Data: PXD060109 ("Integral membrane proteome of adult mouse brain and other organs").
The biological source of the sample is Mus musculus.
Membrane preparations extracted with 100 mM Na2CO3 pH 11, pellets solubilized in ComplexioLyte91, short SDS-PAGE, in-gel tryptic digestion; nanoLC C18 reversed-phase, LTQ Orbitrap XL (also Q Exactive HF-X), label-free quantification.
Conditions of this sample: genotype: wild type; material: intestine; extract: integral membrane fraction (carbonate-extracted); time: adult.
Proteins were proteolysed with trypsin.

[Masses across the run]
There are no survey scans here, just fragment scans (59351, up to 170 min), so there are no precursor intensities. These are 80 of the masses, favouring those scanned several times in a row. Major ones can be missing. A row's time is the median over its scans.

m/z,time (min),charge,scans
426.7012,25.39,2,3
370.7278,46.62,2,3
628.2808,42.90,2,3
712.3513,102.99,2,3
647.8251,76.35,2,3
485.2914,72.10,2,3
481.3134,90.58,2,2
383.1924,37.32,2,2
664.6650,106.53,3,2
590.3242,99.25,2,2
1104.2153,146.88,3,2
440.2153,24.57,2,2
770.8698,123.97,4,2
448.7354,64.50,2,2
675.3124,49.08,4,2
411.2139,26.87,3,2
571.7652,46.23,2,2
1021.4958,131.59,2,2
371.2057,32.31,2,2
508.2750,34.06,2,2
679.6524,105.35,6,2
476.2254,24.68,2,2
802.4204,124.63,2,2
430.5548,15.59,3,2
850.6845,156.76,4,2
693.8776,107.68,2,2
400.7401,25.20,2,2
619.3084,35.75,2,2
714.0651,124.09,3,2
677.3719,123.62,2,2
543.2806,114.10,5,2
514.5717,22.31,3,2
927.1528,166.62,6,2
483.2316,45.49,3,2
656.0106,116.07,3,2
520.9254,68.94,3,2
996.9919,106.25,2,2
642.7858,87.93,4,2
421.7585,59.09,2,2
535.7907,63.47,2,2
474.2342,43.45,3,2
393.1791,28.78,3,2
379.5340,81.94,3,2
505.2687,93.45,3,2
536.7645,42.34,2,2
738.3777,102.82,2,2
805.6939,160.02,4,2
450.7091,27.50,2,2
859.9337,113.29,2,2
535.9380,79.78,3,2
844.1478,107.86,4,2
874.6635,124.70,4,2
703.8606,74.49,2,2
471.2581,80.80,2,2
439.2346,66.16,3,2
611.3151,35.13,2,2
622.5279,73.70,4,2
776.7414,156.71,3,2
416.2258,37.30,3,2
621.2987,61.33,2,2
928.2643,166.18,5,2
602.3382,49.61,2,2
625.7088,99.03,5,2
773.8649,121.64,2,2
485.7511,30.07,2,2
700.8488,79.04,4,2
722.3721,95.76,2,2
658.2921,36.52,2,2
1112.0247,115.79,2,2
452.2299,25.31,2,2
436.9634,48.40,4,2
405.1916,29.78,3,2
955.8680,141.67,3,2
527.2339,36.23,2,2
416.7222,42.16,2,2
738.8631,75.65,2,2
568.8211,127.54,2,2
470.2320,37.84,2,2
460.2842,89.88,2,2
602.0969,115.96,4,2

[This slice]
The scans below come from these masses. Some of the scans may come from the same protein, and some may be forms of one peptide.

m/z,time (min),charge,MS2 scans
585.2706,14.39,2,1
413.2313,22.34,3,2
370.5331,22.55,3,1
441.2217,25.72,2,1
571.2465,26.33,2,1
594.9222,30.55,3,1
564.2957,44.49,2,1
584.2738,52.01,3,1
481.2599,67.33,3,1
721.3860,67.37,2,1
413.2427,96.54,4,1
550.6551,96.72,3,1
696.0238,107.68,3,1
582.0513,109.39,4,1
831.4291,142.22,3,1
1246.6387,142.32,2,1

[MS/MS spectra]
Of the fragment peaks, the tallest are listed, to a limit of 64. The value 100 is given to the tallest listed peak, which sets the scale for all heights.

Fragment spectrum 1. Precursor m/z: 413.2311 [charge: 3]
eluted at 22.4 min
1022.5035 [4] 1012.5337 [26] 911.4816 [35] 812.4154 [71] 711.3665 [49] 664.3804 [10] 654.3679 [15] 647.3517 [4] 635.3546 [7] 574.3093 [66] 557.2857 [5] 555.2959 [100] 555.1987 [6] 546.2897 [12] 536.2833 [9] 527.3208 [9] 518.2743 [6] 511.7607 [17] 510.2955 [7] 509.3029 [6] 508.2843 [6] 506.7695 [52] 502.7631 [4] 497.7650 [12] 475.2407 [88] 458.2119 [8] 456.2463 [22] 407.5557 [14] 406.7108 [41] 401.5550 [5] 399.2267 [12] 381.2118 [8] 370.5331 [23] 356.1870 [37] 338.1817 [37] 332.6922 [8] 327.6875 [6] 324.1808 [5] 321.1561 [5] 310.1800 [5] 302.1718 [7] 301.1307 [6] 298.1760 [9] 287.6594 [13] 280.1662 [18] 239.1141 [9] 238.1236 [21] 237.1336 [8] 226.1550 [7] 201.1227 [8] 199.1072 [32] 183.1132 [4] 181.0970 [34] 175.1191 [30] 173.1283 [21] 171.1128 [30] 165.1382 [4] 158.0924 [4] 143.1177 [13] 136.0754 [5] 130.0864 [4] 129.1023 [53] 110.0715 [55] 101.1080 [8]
Fragment annotation:
a1 101.1080
H immonium 110.0715
Y immonium 136.0754
y1-NH3 158.0924
int PT-CO 171.1128
int TV-CO 173.1283
y1 175.1191
int PT-H2O 181.0970
int TV-H2O 183.1132
int PT 199.1072
int TV 201.1227
b2 226.1550
int HV 237.1336
y3++ 238.1236
int TH 239.1141
int PTV-H2O 280.1662
y4++ 287.6594
int PTV 298.1760
int HY 301.1307
int TVT 302.1718
b3-NH3 310.1800
y2-NH3 321.1561
b6-NH3++ 324.1808
b6++ 332.6922
y2 338.1817
y5++ 356.1870
y9+++ 370.5331
int PTVT 399.2267
y6++ 406.7108
prec-NH3+++ 407.5557
y7++ 456.2463
y3-NH3 458.2119
y3 475.2407
y8-H2O++ 497.7650
y8++ 506.7695
b5-H2O 509.3029
b5-NH3 510.2955
b5 527.3208
int PTVTH 536.2833
y9-H2O++ 546.2897
y9++ 555.2959
y4-NH3 557.2857
y4 574.3093
int PTVTHV 635.3546
b6-NH3 647.3517
b6 664.3804
y5 711.3665
y6 812.4154
y7 911.4816
y8 1012.5337
Sequences that fit:
1) KPTVTHVHYR | confident
Source protein: Acyl-CoA:lysophosphatidylglycerol acyltransferase 1 (Lpgat1, Q91YX5)

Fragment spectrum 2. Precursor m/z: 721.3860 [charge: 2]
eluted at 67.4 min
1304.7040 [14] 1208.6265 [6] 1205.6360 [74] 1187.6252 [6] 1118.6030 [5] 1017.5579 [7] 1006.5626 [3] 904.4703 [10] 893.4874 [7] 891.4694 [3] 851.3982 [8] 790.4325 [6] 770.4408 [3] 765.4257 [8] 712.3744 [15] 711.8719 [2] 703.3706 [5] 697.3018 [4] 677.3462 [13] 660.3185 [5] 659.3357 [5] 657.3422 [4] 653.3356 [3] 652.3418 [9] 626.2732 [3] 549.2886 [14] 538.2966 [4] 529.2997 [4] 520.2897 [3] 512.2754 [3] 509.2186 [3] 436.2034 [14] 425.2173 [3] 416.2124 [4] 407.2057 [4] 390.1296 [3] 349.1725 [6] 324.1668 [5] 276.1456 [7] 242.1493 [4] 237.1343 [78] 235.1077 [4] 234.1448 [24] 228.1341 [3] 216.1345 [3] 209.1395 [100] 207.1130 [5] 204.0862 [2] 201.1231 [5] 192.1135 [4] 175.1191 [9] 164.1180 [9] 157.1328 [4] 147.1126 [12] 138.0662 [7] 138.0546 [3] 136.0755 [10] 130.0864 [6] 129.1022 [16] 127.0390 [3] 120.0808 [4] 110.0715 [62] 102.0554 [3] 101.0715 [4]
Fragment annotation:
Q immonium 101.0715
H immonium 110.0715
y1-H2O 129.1022
y1-NH3 130.0864
y1 147.1126
int LS 201.1231
a2 209.1395
y2-H2O 216.1345
int LN 228.1341
y2 234.1448
b2 237.1343
int IQ 242.1493
b3 324.1668
y3 349.1725
b4-H2O 407.2057
int STLN 416.2124
b4 425.2173
y4 436.2034
b5-H2O 520.2897
b5 538.2966
y5 549.2886
b6 652.3418
y6-H2O 659.3357
y6-NH3 660.3185
y6 677.3462
prec-H2O++ 712.3744
b7 765.4257
y7 790.4325
b8 893.4874
y8 904.4703
b9 1006.5626
y9 1017.5579
y10 1118.6030
y11-H2O 1187.6252
y11 1205.6360
b11 1208.6265
y12 1304.7040
Sequences that fit:
1) HVSTLNIQLSDSK | confident
Source protein: Myosin-11 (Myh11, O08638)

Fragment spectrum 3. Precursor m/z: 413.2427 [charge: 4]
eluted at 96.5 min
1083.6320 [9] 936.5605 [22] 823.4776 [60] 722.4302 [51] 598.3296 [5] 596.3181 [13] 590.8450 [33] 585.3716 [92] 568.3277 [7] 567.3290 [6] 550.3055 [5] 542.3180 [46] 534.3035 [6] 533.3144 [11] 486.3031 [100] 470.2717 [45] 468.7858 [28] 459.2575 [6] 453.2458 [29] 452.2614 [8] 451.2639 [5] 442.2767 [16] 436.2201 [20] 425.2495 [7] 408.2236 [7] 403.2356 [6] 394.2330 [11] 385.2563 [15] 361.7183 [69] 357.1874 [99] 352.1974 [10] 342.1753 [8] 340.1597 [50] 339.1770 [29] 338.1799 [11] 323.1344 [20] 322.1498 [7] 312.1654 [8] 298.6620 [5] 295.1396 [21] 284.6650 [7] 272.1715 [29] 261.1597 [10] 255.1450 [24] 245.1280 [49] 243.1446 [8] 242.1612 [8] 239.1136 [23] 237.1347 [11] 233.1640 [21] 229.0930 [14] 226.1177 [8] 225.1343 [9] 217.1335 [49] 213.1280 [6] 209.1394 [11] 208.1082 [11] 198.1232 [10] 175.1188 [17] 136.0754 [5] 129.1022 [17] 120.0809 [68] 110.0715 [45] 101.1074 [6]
Fragment annotation:
a1 101.1074
H immonium 110.0715
F immonium 120.0809
y1 175.1188
int HV-CO 209.1394
int PF-CO 217.1335
b2-H2O 225.1343
b2-NH3 226.1177
int NN 229.0930
int FL-CO 233.1640
int HV 237.1347
int TH 239.1136
b2 243.1446
int PF 245.1280
y2-NH3 255.1450
int FL 261.1597
y2 272.1715
int THV 338.1799
b3-H2O 339.1770
b3-NH3 340.1597
int NNL 342.1753
int LTH 352.1974
b3 357.1874
y6++ 361.7183
y3 385.2563
y10+++ 394.2330
y7-H2O++ 403.2356
a4 442.2767
int LTHV 451.2639
b4-H2O 452.2614
b4-NH3 453.2458
int PFLT 459.2575
y8++ 468.7858
b4 470.2717
y4 486.3031
y9-H2O++ 533.3144
y9++ 542.3180
b5 567.3290
y5 585.3716
y10++ 590.8450
int PFLTH 596.3181
y6 722.4302
y7 823.4776
y8 936.5605
y9 1083.6320
Sequences that fit:
1) KNNLPFLTHVTLPR | confident
Source protein: Acyl-CoA:lysophosphatidylglycerol acyltransferase 1 (Lpgat1, Q91YX5)

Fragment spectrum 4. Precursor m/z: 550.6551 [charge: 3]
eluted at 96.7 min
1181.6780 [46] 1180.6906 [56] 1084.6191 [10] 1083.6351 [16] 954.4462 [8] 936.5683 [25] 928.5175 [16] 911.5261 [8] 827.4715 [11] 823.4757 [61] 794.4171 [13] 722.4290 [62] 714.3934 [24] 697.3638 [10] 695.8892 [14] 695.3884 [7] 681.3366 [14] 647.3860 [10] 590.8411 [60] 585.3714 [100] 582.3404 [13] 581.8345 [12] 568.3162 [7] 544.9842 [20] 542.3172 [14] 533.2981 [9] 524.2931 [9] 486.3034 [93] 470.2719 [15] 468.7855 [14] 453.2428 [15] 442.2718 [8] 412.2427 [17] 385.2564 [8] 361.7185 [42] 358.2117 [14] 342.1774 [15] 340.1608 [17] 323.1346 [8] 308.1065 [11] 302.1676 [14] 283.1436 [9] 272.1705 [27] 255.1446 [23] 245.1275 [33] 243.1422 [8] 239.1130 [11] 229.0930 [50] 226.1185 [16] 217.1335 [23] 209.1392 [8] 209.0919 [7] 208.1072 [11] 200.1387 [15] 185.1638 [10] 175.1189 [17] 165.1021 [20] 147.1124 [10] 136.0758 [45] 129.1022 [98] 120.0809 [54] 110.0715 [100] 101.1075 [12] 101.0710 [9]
The same neutral mass as scan 3, at another charge and at about the same time. Shared peaks include that scan's y6, y6++, y7, y8, y8++, y9, y9++ and y10++.
Fragment annotation:
a1 101.1075
H immonium 110.0715
F immonium 120.0809
y1 175.1189
int PF-CO 217.1335
b2-NH3 226.1185
int NN 229.0930
int TH 239.1130
b2 243.1422
int PF 245.1275
y2-NH3 255.1446
y2 272.1705
b3-NH3 340.1608
int NNL 342.1774
int LPF 358.2117
y6++ 361.7185
y3 385.2564
y7++ 412.2427
b4-NH3 453.2428
y8++ 468.7855
b4 470.2719
y4 486.3034
b9-H2O++ 524.2931
b9++ 533.2981
y9++ 542.3172
prec-NH3+++ 544.9842
y10-H2O++ 581.8345
y10-NH3++ 582.3404
y5 585.3714
y10++ 590.8411
y11++ 647.3860
int PFLTHV 695.3884
y12-NH3++ 695.8892
b6-NH3 697.3638
b6 714.3934
y6 722.4290
y7 823.4757
b7 827.4715
b8 928.5175
y8 936.5683
y9 1083.6351
y10 1180.6906
Sequences that fit:
1) KNNLPFLTHVTLPR | confident
Source protein: Acyl-CoA:lysophosphatidylglycerol acyltransferase 1 (Lpgat1, Q91YX5)

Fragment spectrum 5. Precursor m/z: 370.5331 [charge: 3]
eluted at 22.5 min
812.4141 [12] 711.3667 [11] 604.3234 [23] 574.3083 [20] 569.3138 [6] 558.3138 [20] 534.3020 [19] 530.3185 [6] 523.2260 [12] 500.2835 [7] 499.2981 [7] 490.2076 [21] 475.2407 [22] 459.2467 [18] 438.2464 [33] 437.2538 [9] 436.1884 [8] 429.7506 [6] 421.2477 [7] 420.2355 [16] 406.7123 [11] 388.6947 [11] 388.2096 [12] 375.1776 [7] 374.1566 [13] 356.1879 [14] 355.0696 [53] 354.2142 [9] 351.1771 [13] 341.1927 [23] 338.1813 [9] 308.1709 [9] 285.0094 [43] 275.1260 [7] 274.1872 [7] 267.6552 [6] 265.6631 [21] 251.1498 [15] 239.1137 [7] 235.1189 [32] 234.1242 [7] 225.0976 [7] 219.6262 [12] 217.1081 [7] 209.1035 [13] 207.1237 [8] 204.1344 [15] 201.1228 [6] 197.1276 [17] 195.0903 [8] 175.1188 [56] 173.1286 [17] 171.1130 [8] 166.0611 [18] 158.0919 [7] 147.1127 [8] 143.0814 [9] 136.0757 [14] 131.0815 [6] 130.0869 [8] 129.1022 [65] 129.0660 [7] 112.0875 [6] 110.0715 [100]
Against scan 1, this peptide measures about 128.09 Da lighter. Recurring here: scan 1's y1, y2, y3, y4, y5, y5++, y6 and y6++.
Fragment annotation:
H immonium 110.0715
R-NH3 immonium 112.0875
Y immonium 136.0757
y1-NH3 158.0919
a2 171.1130
y1 175.1188
y2 338.1813
y5++ 356.1879
y6++ 406.7123
y3 475.2407
y4 574.3083
y5 711.3667
y6 812.4141
Sequences that fit:
1) PTVTHVHYR | confident
Source protein: Acyl-CoA:lysophosphatidylglycerol acyltransferase 1 (Lpgat1, Q91YX5)

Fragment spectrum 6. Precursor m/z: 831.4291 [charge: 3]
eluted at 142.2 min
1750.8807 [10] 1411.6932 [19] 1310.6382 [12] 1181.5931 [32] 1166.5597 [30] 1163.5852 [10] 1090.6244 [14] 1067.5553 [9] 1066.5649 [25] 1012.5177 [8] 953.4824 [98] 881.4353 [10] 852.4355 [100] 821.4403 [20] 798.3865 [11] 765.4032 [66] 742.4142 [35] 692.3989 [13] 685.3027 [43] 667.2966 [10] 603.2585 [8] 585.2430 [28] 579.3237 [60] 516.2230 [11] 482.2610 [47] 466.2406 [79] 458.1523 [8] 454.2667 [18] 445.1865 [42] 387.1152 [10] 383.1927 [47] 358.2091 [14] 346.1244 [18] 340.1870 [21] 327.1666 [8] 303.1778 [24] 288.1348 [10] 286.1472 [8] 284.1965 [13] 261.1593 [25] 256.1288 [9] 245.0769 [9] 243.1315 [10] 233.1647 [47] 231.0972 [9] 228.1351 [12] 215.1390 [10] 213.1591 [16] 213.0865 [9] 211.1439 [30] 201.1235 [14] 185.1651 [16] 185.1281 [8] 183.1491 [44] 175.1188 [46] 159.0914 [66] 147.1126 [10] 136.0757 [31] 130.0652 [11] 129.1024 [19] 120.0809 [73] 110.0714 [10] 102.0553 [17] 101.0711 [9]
Fragment annotation:
Q immonium 101.0711
E immonium 102.0553
F immonium 120.0809
Y immonium 136.0757
W immonium 159.0914
y1 175.1188
int PI-CO 183.1491
int PI 211.1439
int ET-H2O 213.0865
int LT 215.1390
int ET 231.0972
a2 233.1647
int LE 243.1315
int ED 245.0769
b2 261.1593
y2-NH3 286.1472
y2 303.1778
int PLE 340.1870
int TED 346.1244
b3 358.2091
int PIGD 383.1927
y3 466.2406
int PIGDV 482.2610
y4 579.3237
int PLETED 685.3027
b7 742.4142
y5 765.4032
y6 852.4355
y7 953.4824
y8 1066.5649
y9-H2O 1163.5852
y9 1181.5931
y10 1310.6382
y11 1411.6932
Sequences that fit:
1) IFPIGDVPLETEDLTSWLYQR | confident
Source protein: Acyl-CoA:lysophosphatidylglycerol acyltransferase 1 (Lpgat1, Q91YX5)

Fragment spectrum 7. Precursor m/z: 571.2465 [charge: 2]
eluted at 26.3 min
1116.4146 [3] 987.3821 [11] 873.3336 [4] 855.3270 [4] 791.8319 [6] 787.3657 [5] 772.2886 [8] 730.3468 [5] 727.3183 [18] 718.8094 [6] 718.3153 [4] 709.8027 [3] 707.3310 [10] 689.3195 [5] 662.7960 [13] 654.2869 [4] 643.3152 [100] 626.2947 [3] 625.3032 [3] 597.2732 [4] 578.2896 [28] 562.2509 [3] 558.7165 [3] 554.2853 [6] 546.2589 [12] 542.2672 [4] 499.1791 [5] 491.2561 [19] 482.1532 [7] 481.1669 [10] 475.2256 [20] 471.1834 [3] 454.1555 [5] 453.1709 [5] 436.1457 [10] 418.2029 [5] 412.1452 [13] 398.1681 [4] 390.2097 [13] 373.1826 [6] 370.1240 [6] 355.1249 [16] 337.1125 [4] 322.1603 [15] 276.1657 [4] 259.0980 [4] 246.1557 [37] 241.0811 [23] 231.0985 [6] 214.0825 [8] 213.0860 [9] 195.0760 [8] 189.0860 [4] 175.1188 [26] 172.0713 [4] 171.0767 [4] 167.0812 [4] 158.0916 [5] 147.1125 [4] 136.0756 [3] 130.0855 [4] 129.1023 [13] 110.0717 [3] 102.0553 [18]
Fragment annotation:
E immonium 102.0553
y1-NH3 158.0916
int NG 172.0713
y1 175.1188
a2 213.0860
b2 241.0811
y2 246.1557
y7++ 322.1603
b3-H2O 337.1125
b3 355.1249
int PAGGD 398.1681
b4 412.1452
y4 418.2029
a5 471.1834
y5 475.2256
b5-H2O 481.1669
b5-NH3 482.1532
b5 499.1791
y6 546.2589
y7-H2O 625.3032
y7-NH3 626.2947
y7 643.3152
y8 730.3468
y9 787.3657
Sequences that fit:
1) [Gln->pyro-Glu]-QENGSPAGGDAR | confident
Source protein: Acyl-CoA:lysophosphatidylglycerol acyltransferase 1 (Lpgat1, Q91YX5)
Probable second peptide in the scan: EEEMRDTNESTNTR, charge 3, m/z 571.24; its peaks: y2 276.1657, y3 390.2097, y4 491.2561, y5 578.2896, y6 707.3310

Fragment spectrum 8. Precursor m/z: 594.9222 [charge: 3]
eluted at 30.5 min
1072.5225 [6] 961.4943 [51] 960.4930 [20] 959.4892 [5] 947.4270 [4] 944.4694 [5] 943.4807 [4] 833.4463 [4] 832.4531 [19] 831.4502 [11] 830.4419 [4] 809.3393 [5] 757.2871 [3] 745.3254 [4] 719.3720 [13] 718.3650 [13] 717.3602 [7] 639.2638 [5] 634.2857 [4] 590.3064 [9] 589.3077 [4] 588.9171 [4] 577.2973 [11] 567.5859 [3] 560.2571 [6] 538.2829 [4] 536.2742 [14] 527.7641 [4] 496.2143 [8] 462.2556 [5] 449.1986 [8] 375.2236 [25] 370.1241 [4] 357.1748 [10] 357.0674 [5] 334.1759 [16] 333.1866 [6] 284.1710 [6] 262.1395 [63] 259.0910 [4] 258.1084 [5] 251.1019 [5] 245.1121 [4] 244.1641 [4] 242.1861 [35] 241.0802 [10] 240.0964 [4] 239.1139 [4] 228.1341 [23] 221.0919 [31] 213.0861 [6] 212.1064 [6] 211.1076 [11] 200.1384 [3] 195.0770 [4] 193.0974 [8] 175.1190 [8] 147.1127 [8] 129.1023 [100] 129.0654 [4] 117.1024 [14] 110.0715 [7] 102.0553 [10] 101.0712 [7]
Fragment annotation:
a1 101.0712
E immonium 102.0553
y1-H2O 129.1023
y1 147.1127
b2-H2O 240.0964
b2-NH3 241.0802
b2 258.1084
b3-NH3 370.1241
y8-NH3++ 496.2143
y9-NH3++ 560.2571
prec-H2O+++ 588.9171
y10++ 634.2857
b6-H2O 757.2871
y6 809.3393
y8-CH4SO 944.4694
y9-CH4SO 1072.5225
Sequences that fit:
1) QEEEMQAKEEEM[Oxidation]QK | fairly confident
Source protein: Myosin-11 (Myh11, O08638)
Probable second peptide in the scan: VQELQQQSAR, charge 2, m/z 593.81; its peaks: y1 175.1190, b2 228.1341, y3 333.1866, b3 357.1748, y5 589.3077, y6 717.3602, y8 959.4892

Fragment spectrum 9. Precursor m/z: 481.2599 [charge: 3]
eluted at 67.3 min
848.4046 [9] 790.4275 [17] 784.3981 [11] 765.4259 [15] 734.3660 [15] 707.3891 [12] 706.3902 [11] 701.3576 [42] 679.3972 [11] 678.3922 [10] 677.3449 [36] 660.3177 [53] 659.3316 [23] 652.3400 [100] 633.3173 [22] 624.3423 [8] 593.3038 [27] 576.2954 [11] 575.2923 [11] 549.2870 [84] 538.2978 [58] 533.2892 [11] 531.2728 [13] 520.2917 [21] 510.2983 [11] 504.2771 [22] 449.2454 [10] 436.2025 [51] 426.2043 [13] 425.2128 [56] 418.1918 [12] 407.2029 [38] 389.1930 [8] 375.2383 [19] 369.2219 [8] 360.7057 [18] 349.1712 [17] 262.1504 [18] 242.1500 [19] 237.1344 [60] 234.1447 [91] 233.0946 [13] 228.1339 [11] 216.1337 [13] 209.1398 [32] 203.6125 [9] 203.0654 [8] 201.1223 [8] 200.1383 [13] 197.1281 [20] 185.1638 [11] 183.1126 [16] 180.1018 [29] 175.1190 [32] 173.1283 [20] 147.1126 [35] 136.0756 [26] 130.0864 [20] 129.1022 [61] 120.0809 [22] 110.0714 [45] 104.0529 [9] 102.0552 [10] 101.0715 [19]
The same neutral mass as scan 2, at another charge and at about the same time. The peaks in common include that scan's b7, y1, y2, y3, y4, y5, y6 and y7.
Fragment annotation:
Q immonium 101.0715
H immonium 110.0714
y1-H2O 129.1022
y1-NH3 130.0864
y1 147.1126
int LS-CO 173.1283
int LS-H2O 183.1126
int LN-CO 200.1383
int LS 201.1223
int SD 203.0654
a2 209.1398
y2-H2O 216.1337
int LN 228.1339
y2 234.1447
b2 237.1344
int IQ 242.1500
y3 349.1712
b4-H2O 407.2029
y4-H2O 418.1918
b4 425.2128
y4 436.2025
b5-H2O 520.2917
y5-H2O 531.2728
b5 538.2978
y5 549.2870
a6 624.3423
b6 652.3400
y6-H2O 659.3316
y6-NH3 660.3177
y6 677.3449
b7 765.4259
y7 790.4275
Sequences that fit:
1) HVSTLNIQLSDSK | confident
Source protein: Myosin-11 (Myh11, O08638)
Probable second peptide in the scan: RYVSSLTEEISR, charge 3, m/z 480.59; its peaks: y1 175.1190, y2 262.1504, y4 504.2771, b5 593.3038, y5 633.3173, b6 706.3902, y6 734.3660

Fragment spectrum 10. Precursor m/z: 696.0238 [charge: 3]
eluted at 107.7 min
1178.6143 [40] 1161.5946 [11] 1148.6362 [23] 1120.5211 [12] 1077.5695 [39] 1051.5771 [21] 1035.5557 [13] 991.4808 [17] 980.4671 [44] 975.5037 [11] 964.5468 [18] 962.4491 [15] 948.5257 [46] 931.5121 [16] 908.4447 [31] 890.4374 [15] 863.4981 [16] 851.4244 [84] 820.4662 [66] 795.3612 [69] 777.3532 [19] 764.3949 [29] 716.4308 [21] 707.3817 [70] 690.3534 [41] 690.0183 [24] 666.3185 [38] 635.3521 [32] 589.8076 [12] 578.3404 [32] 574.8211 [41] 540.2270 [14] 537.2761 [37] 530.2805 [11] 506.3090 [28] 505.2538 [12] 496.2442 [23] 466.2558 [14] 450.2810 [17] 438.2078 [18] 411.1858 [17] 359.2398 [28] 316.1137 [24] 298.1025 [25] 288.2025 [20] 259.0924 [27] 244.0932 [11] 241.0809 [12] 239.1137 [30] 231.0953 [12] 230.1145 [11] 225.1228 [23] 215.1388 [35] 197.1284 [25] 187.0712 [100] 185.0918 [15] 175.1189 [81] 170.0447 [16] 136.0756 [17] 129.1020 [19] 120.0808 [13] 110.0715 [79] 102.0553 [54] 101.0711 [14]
Fragment annotation:
Q immonium 101.0711
E immonium 102.0553
H immonium 110.0715
F immonium 120.0808
y1 175.1189
int LT-H2O 197.1284
int LT 215.1388
int TQ 230.1145
int TE 231.0953
b2 239.1137
int EE-H2O 241.0809
int EE 259.0924
b4 438.2078
y3 450.2810
y7-NH3++ 466.2558
b9-H2O++ 496.2442
b9++ 505.2538
y8-H2O++ 530.2805
b5 537.2761
y4 578.3404
y9++ 589.8076
b6 666.3185
prec-H2O+++ 690.0183
prec-H2O+++ iso1 690.3534
y5 707.3817
b7-H2O 777.3532
b7 795.3612
y6 820.4662
b8-H2O 890.4374
b8 908.4447
y7 948.5257
b9-H2O 991.4808
y8 1077.5695
b10-H2O 1120.5211
y9-NH3 1161.5946
y9 1178.6143
Sequences that fit:
1) HTQAVEELTEQLEQFKR | confident
Source protein: Myosin-11 (Myh11, O08638)
Probable second peptide in the scan: ELPSTFGQLSALK, charge 2, m/z 695.88; its peaks: y7 716.4308, y8 863.4981, y9 964.5468, y10 1051.5771, y11 1148.6362

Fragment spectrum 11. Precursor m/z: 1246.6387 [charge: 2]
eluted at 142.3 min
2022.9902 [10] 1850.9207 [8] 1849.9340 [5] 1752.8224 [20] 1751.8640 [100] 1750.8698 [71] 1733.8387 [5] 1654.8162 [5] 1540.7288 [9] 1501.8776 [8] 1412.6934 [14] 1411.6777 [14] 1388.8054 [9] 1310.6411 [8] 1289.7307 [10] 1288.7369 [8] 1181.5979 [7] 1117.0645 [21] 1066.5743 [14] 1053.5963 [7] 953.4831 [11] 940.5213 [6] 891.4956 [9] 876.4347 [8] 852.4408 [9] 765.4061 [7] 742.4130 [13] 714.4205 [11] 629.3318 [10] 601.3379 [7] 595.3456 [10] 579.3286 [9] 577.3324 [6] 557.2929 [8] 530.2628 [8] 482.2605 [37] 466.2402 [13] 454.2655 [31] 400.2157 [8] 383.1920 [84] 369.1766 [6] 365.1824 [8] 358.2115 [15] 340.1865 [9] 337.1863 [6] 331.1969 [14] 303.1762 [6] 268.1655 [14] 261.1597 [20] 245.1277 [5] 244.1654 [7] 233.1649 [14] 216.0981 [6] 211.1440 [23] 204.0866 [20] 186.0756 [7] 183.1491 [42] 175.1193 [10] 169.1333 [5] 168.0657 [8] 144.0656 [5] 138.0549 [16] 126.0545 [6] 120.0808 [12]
Same neutral mass as scan 6, at another charge and at about the same time. The peaks in common include scan 6's y4, y5, y6, y7, y8, y9, y10 and y11.
Fragment annotation:
F immonium 120.0808
y1 175.1193
a2 233.1649
b2 261.1597
int PIG 268.1655
y2 303.1762
int PLE 340.1865
b3 358.2115
int GDVP 369.1766
int PIGD 383.1920
y3 466.2402
int PIGDV 482.2605
y4 579.3286
a7 714.4205
b7 742.4130
y5 765.4061
y6 852.4408
y7 953.4831
y8 1066.5743
y9 1181.5979
y10 1310.6411
y11 1411.6777
y11 iso1 1412.6934
y12 1540.7288
y14-NH3 1733.8387
y14 1750.8698
y14 iso1 1751.8640
y15 1849.9340
Sequences that fit:
1) IFPIGDVPLETEDLTSWLYQR | confident
Source protein: Acyl-CoA:lysophosphatidylglycerol acyltransferase 1 (Lpgat1, Q91YX5)

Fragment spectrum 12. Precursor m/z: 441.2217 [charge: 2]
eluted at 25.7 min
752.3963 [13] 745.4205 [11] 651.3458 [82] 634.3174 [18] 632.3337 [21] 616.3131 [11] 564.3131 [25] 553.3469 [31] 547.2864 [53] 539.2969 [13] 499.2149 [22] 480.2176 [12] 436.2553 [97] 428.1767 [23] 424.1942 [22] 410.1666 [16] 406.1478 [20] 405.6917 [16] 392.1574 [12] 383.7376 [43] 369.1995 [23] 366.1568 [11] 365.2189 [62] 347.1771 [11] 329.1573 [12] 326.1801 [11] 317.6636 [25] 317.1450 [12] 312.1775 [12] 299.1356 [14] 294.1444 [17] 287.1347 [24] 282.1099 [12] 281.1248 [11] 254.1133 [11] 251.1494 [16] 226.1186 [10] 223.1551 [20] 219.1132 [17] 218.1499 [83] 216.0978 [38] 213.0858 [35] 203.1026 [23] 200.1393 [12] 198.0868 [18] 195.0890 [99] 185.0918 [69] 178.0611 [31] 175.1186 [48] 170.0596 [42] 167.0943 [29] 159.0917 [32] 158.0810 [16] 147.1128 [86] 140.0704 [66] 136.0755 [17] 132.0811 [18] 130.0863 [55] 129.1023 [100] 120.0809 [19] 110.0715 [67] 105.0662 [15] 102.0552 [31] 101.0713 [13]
Fragment annotation:
Q immonium 101.0713
a1 102.0552
F immonium 120.0809
y1-H2O 129.1023
y1-NH3 130.0863
y1 147.1128
y2-H2O 200.1393
a2 203.1026
b2-H2O 213.0858
y2 218.1499
int SQA 287.1347
int TSQ-H2O 299.1356
int TSQ 317.1450
y6-NH3++ 317.6636
y6++ 326.1801
y3 365.2189
b4-H2O 428.1767
y4 436.2553
b5-H2O 499.2149
y5-NH3 547.2864
y5 564.3131
y6-NH3 634.3174
y6 651.3458
y7 752.3963
Sequences that fit:
1) ETSQAFAK | confident
Source protein: Acyl-CoA:lysophosphatidylglycerol acyltransferase 1 (Lpgat1, Q91YX5)

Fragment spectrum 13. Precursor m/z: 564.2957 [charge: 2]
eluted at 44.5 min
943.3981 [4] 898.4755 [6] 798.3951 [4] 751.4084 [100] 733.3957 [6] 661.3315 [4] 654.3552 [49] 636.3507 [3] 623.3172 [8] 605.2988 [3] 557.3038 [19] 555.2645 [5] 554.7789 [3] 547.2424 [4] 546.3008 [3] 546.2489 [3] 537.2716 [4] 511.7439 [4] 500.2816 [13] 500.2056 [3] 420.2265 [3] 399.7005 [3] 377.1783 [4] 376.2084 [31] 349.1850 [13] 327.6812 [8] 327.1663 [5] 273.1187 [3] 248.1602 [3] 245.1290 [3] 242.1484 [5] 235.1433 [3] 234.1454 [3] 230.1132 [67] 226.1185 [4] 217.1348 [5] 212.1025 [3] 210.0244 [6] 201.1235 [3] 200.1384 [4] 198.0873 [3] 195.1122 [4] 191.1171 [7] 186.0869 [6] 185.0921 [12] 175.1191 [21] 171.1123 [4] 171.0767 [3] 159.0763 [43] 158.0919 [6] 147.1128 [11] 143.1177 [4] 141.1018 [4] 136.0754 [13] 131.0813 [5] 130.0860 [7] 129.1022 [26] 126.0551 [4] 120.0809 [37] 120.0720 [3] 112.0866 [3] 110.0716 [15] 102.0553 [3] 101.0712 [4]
Fragment annotation:
Q immonium 101.0712
F immonium 120.0809
y1-H2O 129.1022
y1-NH3 130.0860
a2 131.0813
y1 147.1128
int QG-CO 158.0919
b2 159.0763
int QG 186.0869
int PP 195.1122
b3-H2O 212.1025
int FP-CO 217.1348
int PQ 226.1185
b3 230.1132
int FP 245.1290
y6++ 327.6812
a4 349.1850
y7++ 376.2084
b4 377.1783
int PPPQ 420.2265
y5 557.3038
int PPPQGQ 605.2988
y6 654.3552
y7 751.4084
y8 898.4755
Sequences that fit:
1) TGAFPPPQGQK | confident
Source protein: Acyl-CoA:lysophosphatidylglycerol acyltransferase 1 (Lpgat1, Q91YX5)

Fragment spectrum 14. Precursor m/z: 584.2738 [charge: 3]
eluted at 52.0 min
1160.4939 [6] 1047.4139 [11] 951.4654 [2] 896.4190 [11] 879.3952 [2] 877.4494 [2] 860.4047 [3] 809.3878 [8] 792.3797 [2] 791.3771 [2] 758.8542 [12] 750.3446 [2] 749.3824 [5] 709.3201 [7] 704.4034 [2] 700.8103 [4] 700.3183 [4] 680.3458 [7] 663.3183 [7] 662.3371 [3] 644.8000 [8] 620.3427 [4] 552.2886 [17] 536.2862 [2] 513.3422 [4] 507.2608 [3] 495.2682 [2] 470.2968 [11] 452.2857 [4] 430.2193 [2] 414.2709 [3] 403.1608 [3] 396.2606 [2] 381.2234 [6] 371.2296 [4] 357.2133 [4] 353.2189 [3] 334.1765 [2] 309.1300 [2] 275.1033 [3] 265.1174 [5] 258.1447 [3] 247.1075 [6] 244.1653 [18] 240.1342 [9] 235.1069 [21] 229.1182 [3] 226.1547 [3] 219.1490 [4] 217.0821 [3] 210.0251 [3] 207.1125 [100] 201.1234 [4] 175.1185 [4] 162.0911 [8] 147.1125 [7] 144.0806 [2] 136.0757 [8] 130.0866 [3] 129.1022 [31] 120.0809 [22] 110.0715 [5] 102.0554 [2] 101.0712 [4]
Fragment annotation:
Q immonium 101.0712
E immonium 102.0554
H immonium 110.0715
F immonium 120.0809
y1-H2O 129.1022
y1-NH3 130.0866
y1 147.1125
int VE-CO 201.1234
a2 207.1125
int SE 217.0821
y2-H2O 226.1547
int VE 229.1182
b2 235.1069
int EK-H2O 240.1342
y2 244.1653
int EK 258.1447
int GNH 309.1300
b3 334.1765
int EKL-H2O 353.2189
int VEK 357.2133
int EKL 371.2296
y3 381.2234
int VEKL 470.2968
y4 495.2682
y5 552.2886
y11++ 644.8000
y6-NH3 663.3183
y6 680.3458
y12-H2O++ 700.3183
y12-NH3++ 700.8103
y12++ 709.3201
y13-NH3++ 750.3446
y13++ 758.8542
y7-H2O 791.3771
y7-H2O iso1 792.3797
y7 809.3878
y8-NH3 879.3952
y8 896.4190
y9 1047.4139
y10 1160.4939
Sequences that fit:
1) SFVEKLC[Trioxidation]SEQGNHPK | fairly confident
Source protein: Myosin-11 (Myh11, O08638)

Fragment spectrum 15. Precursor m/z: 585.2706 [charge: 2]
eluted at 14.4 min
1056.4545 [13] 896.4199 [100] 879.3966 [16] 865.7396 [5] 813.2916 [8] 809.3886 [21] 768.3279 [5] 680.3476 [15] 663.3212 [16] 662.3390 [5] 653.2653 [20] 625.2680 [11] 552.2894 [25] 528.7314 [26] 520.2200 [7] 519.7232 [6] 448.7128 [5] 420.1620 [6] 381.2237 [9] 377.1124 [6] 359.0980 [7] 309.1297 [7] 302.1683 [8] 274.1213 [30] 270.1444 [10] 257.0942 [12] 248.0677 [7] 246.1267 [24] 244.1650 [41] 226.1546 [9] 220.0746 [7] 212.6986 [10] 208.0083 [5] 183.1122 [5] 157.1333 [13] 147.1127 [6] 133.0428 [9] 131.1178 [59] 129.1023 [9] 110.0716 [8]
Compared with scan 14, this peptide measures about 581.27 Da lighter. Shared peaks include scan 14's y1, y2, y3, y5, y6, y7 and y8.
Fragment annotation:
H immonium 110.0716
y1-H2O 129.1023
C(cam) immonium 133.0428
y1 147.1127
int C[Carbamidomethyl]S-CO 220.0746
y2-H2O 226.1546
y2 244.1650
a2 246.1267
int C[Carbamidomethyl]S 248.0677
b2 274.1213
int GNH 309.1297
int C[Carbamidomethyl]SE 377.1124
y3 381.2237
y8++ 448.7128
y9-H2O++ 519.7232
y9-NH3++ 520.2200
y9++ 528.7314
y5 552.2894
y6-NH3 663.3212
y6 680.3476
y7 809.3886
y8-NH3 879.3966
y8 896.4199
y9 1056.4545
Sequences that fit:
1) LC[Carbamidomethyl]SEQGNHPK | confident
Source protein: Myosin-11 (Myh11, O08638)

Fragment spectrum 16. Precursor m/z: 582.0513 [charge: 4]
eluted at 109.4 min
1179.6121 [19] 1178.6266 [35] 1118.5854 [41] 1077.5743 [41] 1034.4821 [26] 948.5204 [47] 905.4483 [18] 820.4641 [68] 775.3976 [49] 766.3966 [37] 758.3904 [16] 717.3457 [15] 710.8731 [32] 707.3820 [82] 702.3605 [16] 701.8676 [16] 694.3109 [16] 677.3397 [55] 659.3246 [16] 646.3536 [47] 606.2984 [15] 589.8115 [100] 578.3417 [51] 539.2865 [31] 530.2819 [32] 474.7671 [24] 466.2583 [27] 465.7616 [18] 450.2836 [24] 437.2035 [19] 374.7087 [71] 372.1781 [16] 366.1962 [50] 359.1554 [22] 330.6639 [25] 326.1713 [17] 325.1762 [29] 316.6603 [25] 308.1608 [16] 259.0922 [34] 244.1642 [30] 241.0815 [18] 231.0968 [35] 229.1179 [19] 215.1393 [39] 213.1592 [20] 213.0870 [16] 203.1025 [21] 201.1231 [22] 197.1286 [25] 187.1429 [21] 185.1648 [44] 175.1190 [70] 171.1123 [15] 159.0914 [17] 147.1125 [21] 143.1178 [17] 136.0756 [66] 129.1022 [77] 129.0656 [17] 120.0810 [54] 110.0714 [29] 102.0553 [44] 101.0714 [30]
Relative to scan 10, this peptide measures about 239.13 Da heavier. Shared peaks include scan 10's y3, y4, y5, y6, y7, y8, y9 and y9++. Shifted by that mass: that scan's b4 to 677.3397 (b6 here), b6 to 905.4483 (b8 here), b7 to 1034.4821 (b9 here).
Fragment annotation:
Q immonium 101.0714
E immonium 102.0553
H immonium 110.0714
F immonium 120.0810
int AV-CO 143.1178
int AV 171.1123
y1 175.1190
int LT-CO 187.1429
int LT-H2O 197.1286
int VE-CO 201.1231
int TE-CO 203.1025
int TE-H2O 213.0870
int LT 215.1393
int VE 229.1179
int TE 231.0968
int EE-H2O 241.0815
int EE 259.0922
b6-NH3++ 330.6639
int TEQ 359.1554
int EEL 372.1781
y3 450.2836
y7-H2O++ 465.7616
y7-NH3++ 466.2583
y7++ 474.7671
y8-H2O++ 530.2819
y8++ 539.2865
y4 578.3417
y9++ 589.8115
b5 606.2984
y10++ 646.3536
b6-H2O 659.3246
b6 677.3397
y11-H2O++ 701.8676
y11-NH3++ 702.3605
y5 707.3820
y11++ 710.8731
b7-H2O 758.3904
y12-H2O++ 766.3966
y12++ 775.3976
y6 820.4641
b8 905.4483
y7 948.5204
b9 1034.4821
y8 1077.5743
y9 1178.6266
Sequences that fit:
1) [Gln->pyro-Glu]-QKHTQAVEELTEQLEQFKR | confident
Source protein: Myosin-11 (Myh11, O08638)

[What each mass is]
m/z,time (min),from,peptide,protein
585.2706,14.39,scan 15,LC[Carbamidomethyl]SEQGNHPK,Myh11
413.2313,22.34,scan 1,KPTVTHVHYR,Lpgat1
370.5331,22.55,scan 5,PTVTHVHYR,Lpgat1
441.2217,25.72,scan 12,ETSQAFAK,Lpgat1
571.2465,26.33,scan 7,[Gln->pyro-Glu]-QENGSPAGGDAR,Lpgat1
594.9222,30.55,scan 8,QEEEMQAKEEEM[Oxidation]QK,Myh11
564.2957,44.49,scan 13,TGAFPPPQGQK,Lpgat1
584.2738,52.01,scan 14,SFVEKLC[Trioxidation]SEQGNHPK,Myh11
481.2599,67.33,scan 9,HVSTLNIQLSDSK,Myh11
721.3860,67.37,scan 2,HVSTLNIQLSDSK,Myh11
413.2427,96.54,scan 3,KNNLPFLTHVTLPR,Lpgat1
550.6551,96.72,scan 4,KNNLPFLTHVTLPR,Lpgat1
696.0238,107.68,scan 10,HTQAVEELTEQLEQFKR,Myh11
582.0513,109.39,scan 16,[Gln->pyro-Glu]-QKHTQAVEELTEQLEQFKR,Myh11
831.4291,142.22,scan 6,IFPIGDVPLETEDLTSWLYQR,Lpgat1
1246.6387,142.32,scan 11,IFPIGDVPLETEDLTSWLYQR,Lpgat1

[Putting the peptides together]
- Scans 1, 3, 4, 5, 6, 7, 11, 12 and 13: 7 peptides of Acyl-CoA:lysophosphatidylglycerol acyltransferase 1 (Lpgat1, Q91YX5). These scans cover residues 193-214, 229-240, 276-306 and 320-330 of its 370 residues.
- Scans 2, 8, 9, 10, 14, 15 and 16: 6 peptides of Myosin-11 (Myh11, O08638). These scans cover residues 548-562, 850-863, 1199-1217 and 1365-1377 of its 1972 residues.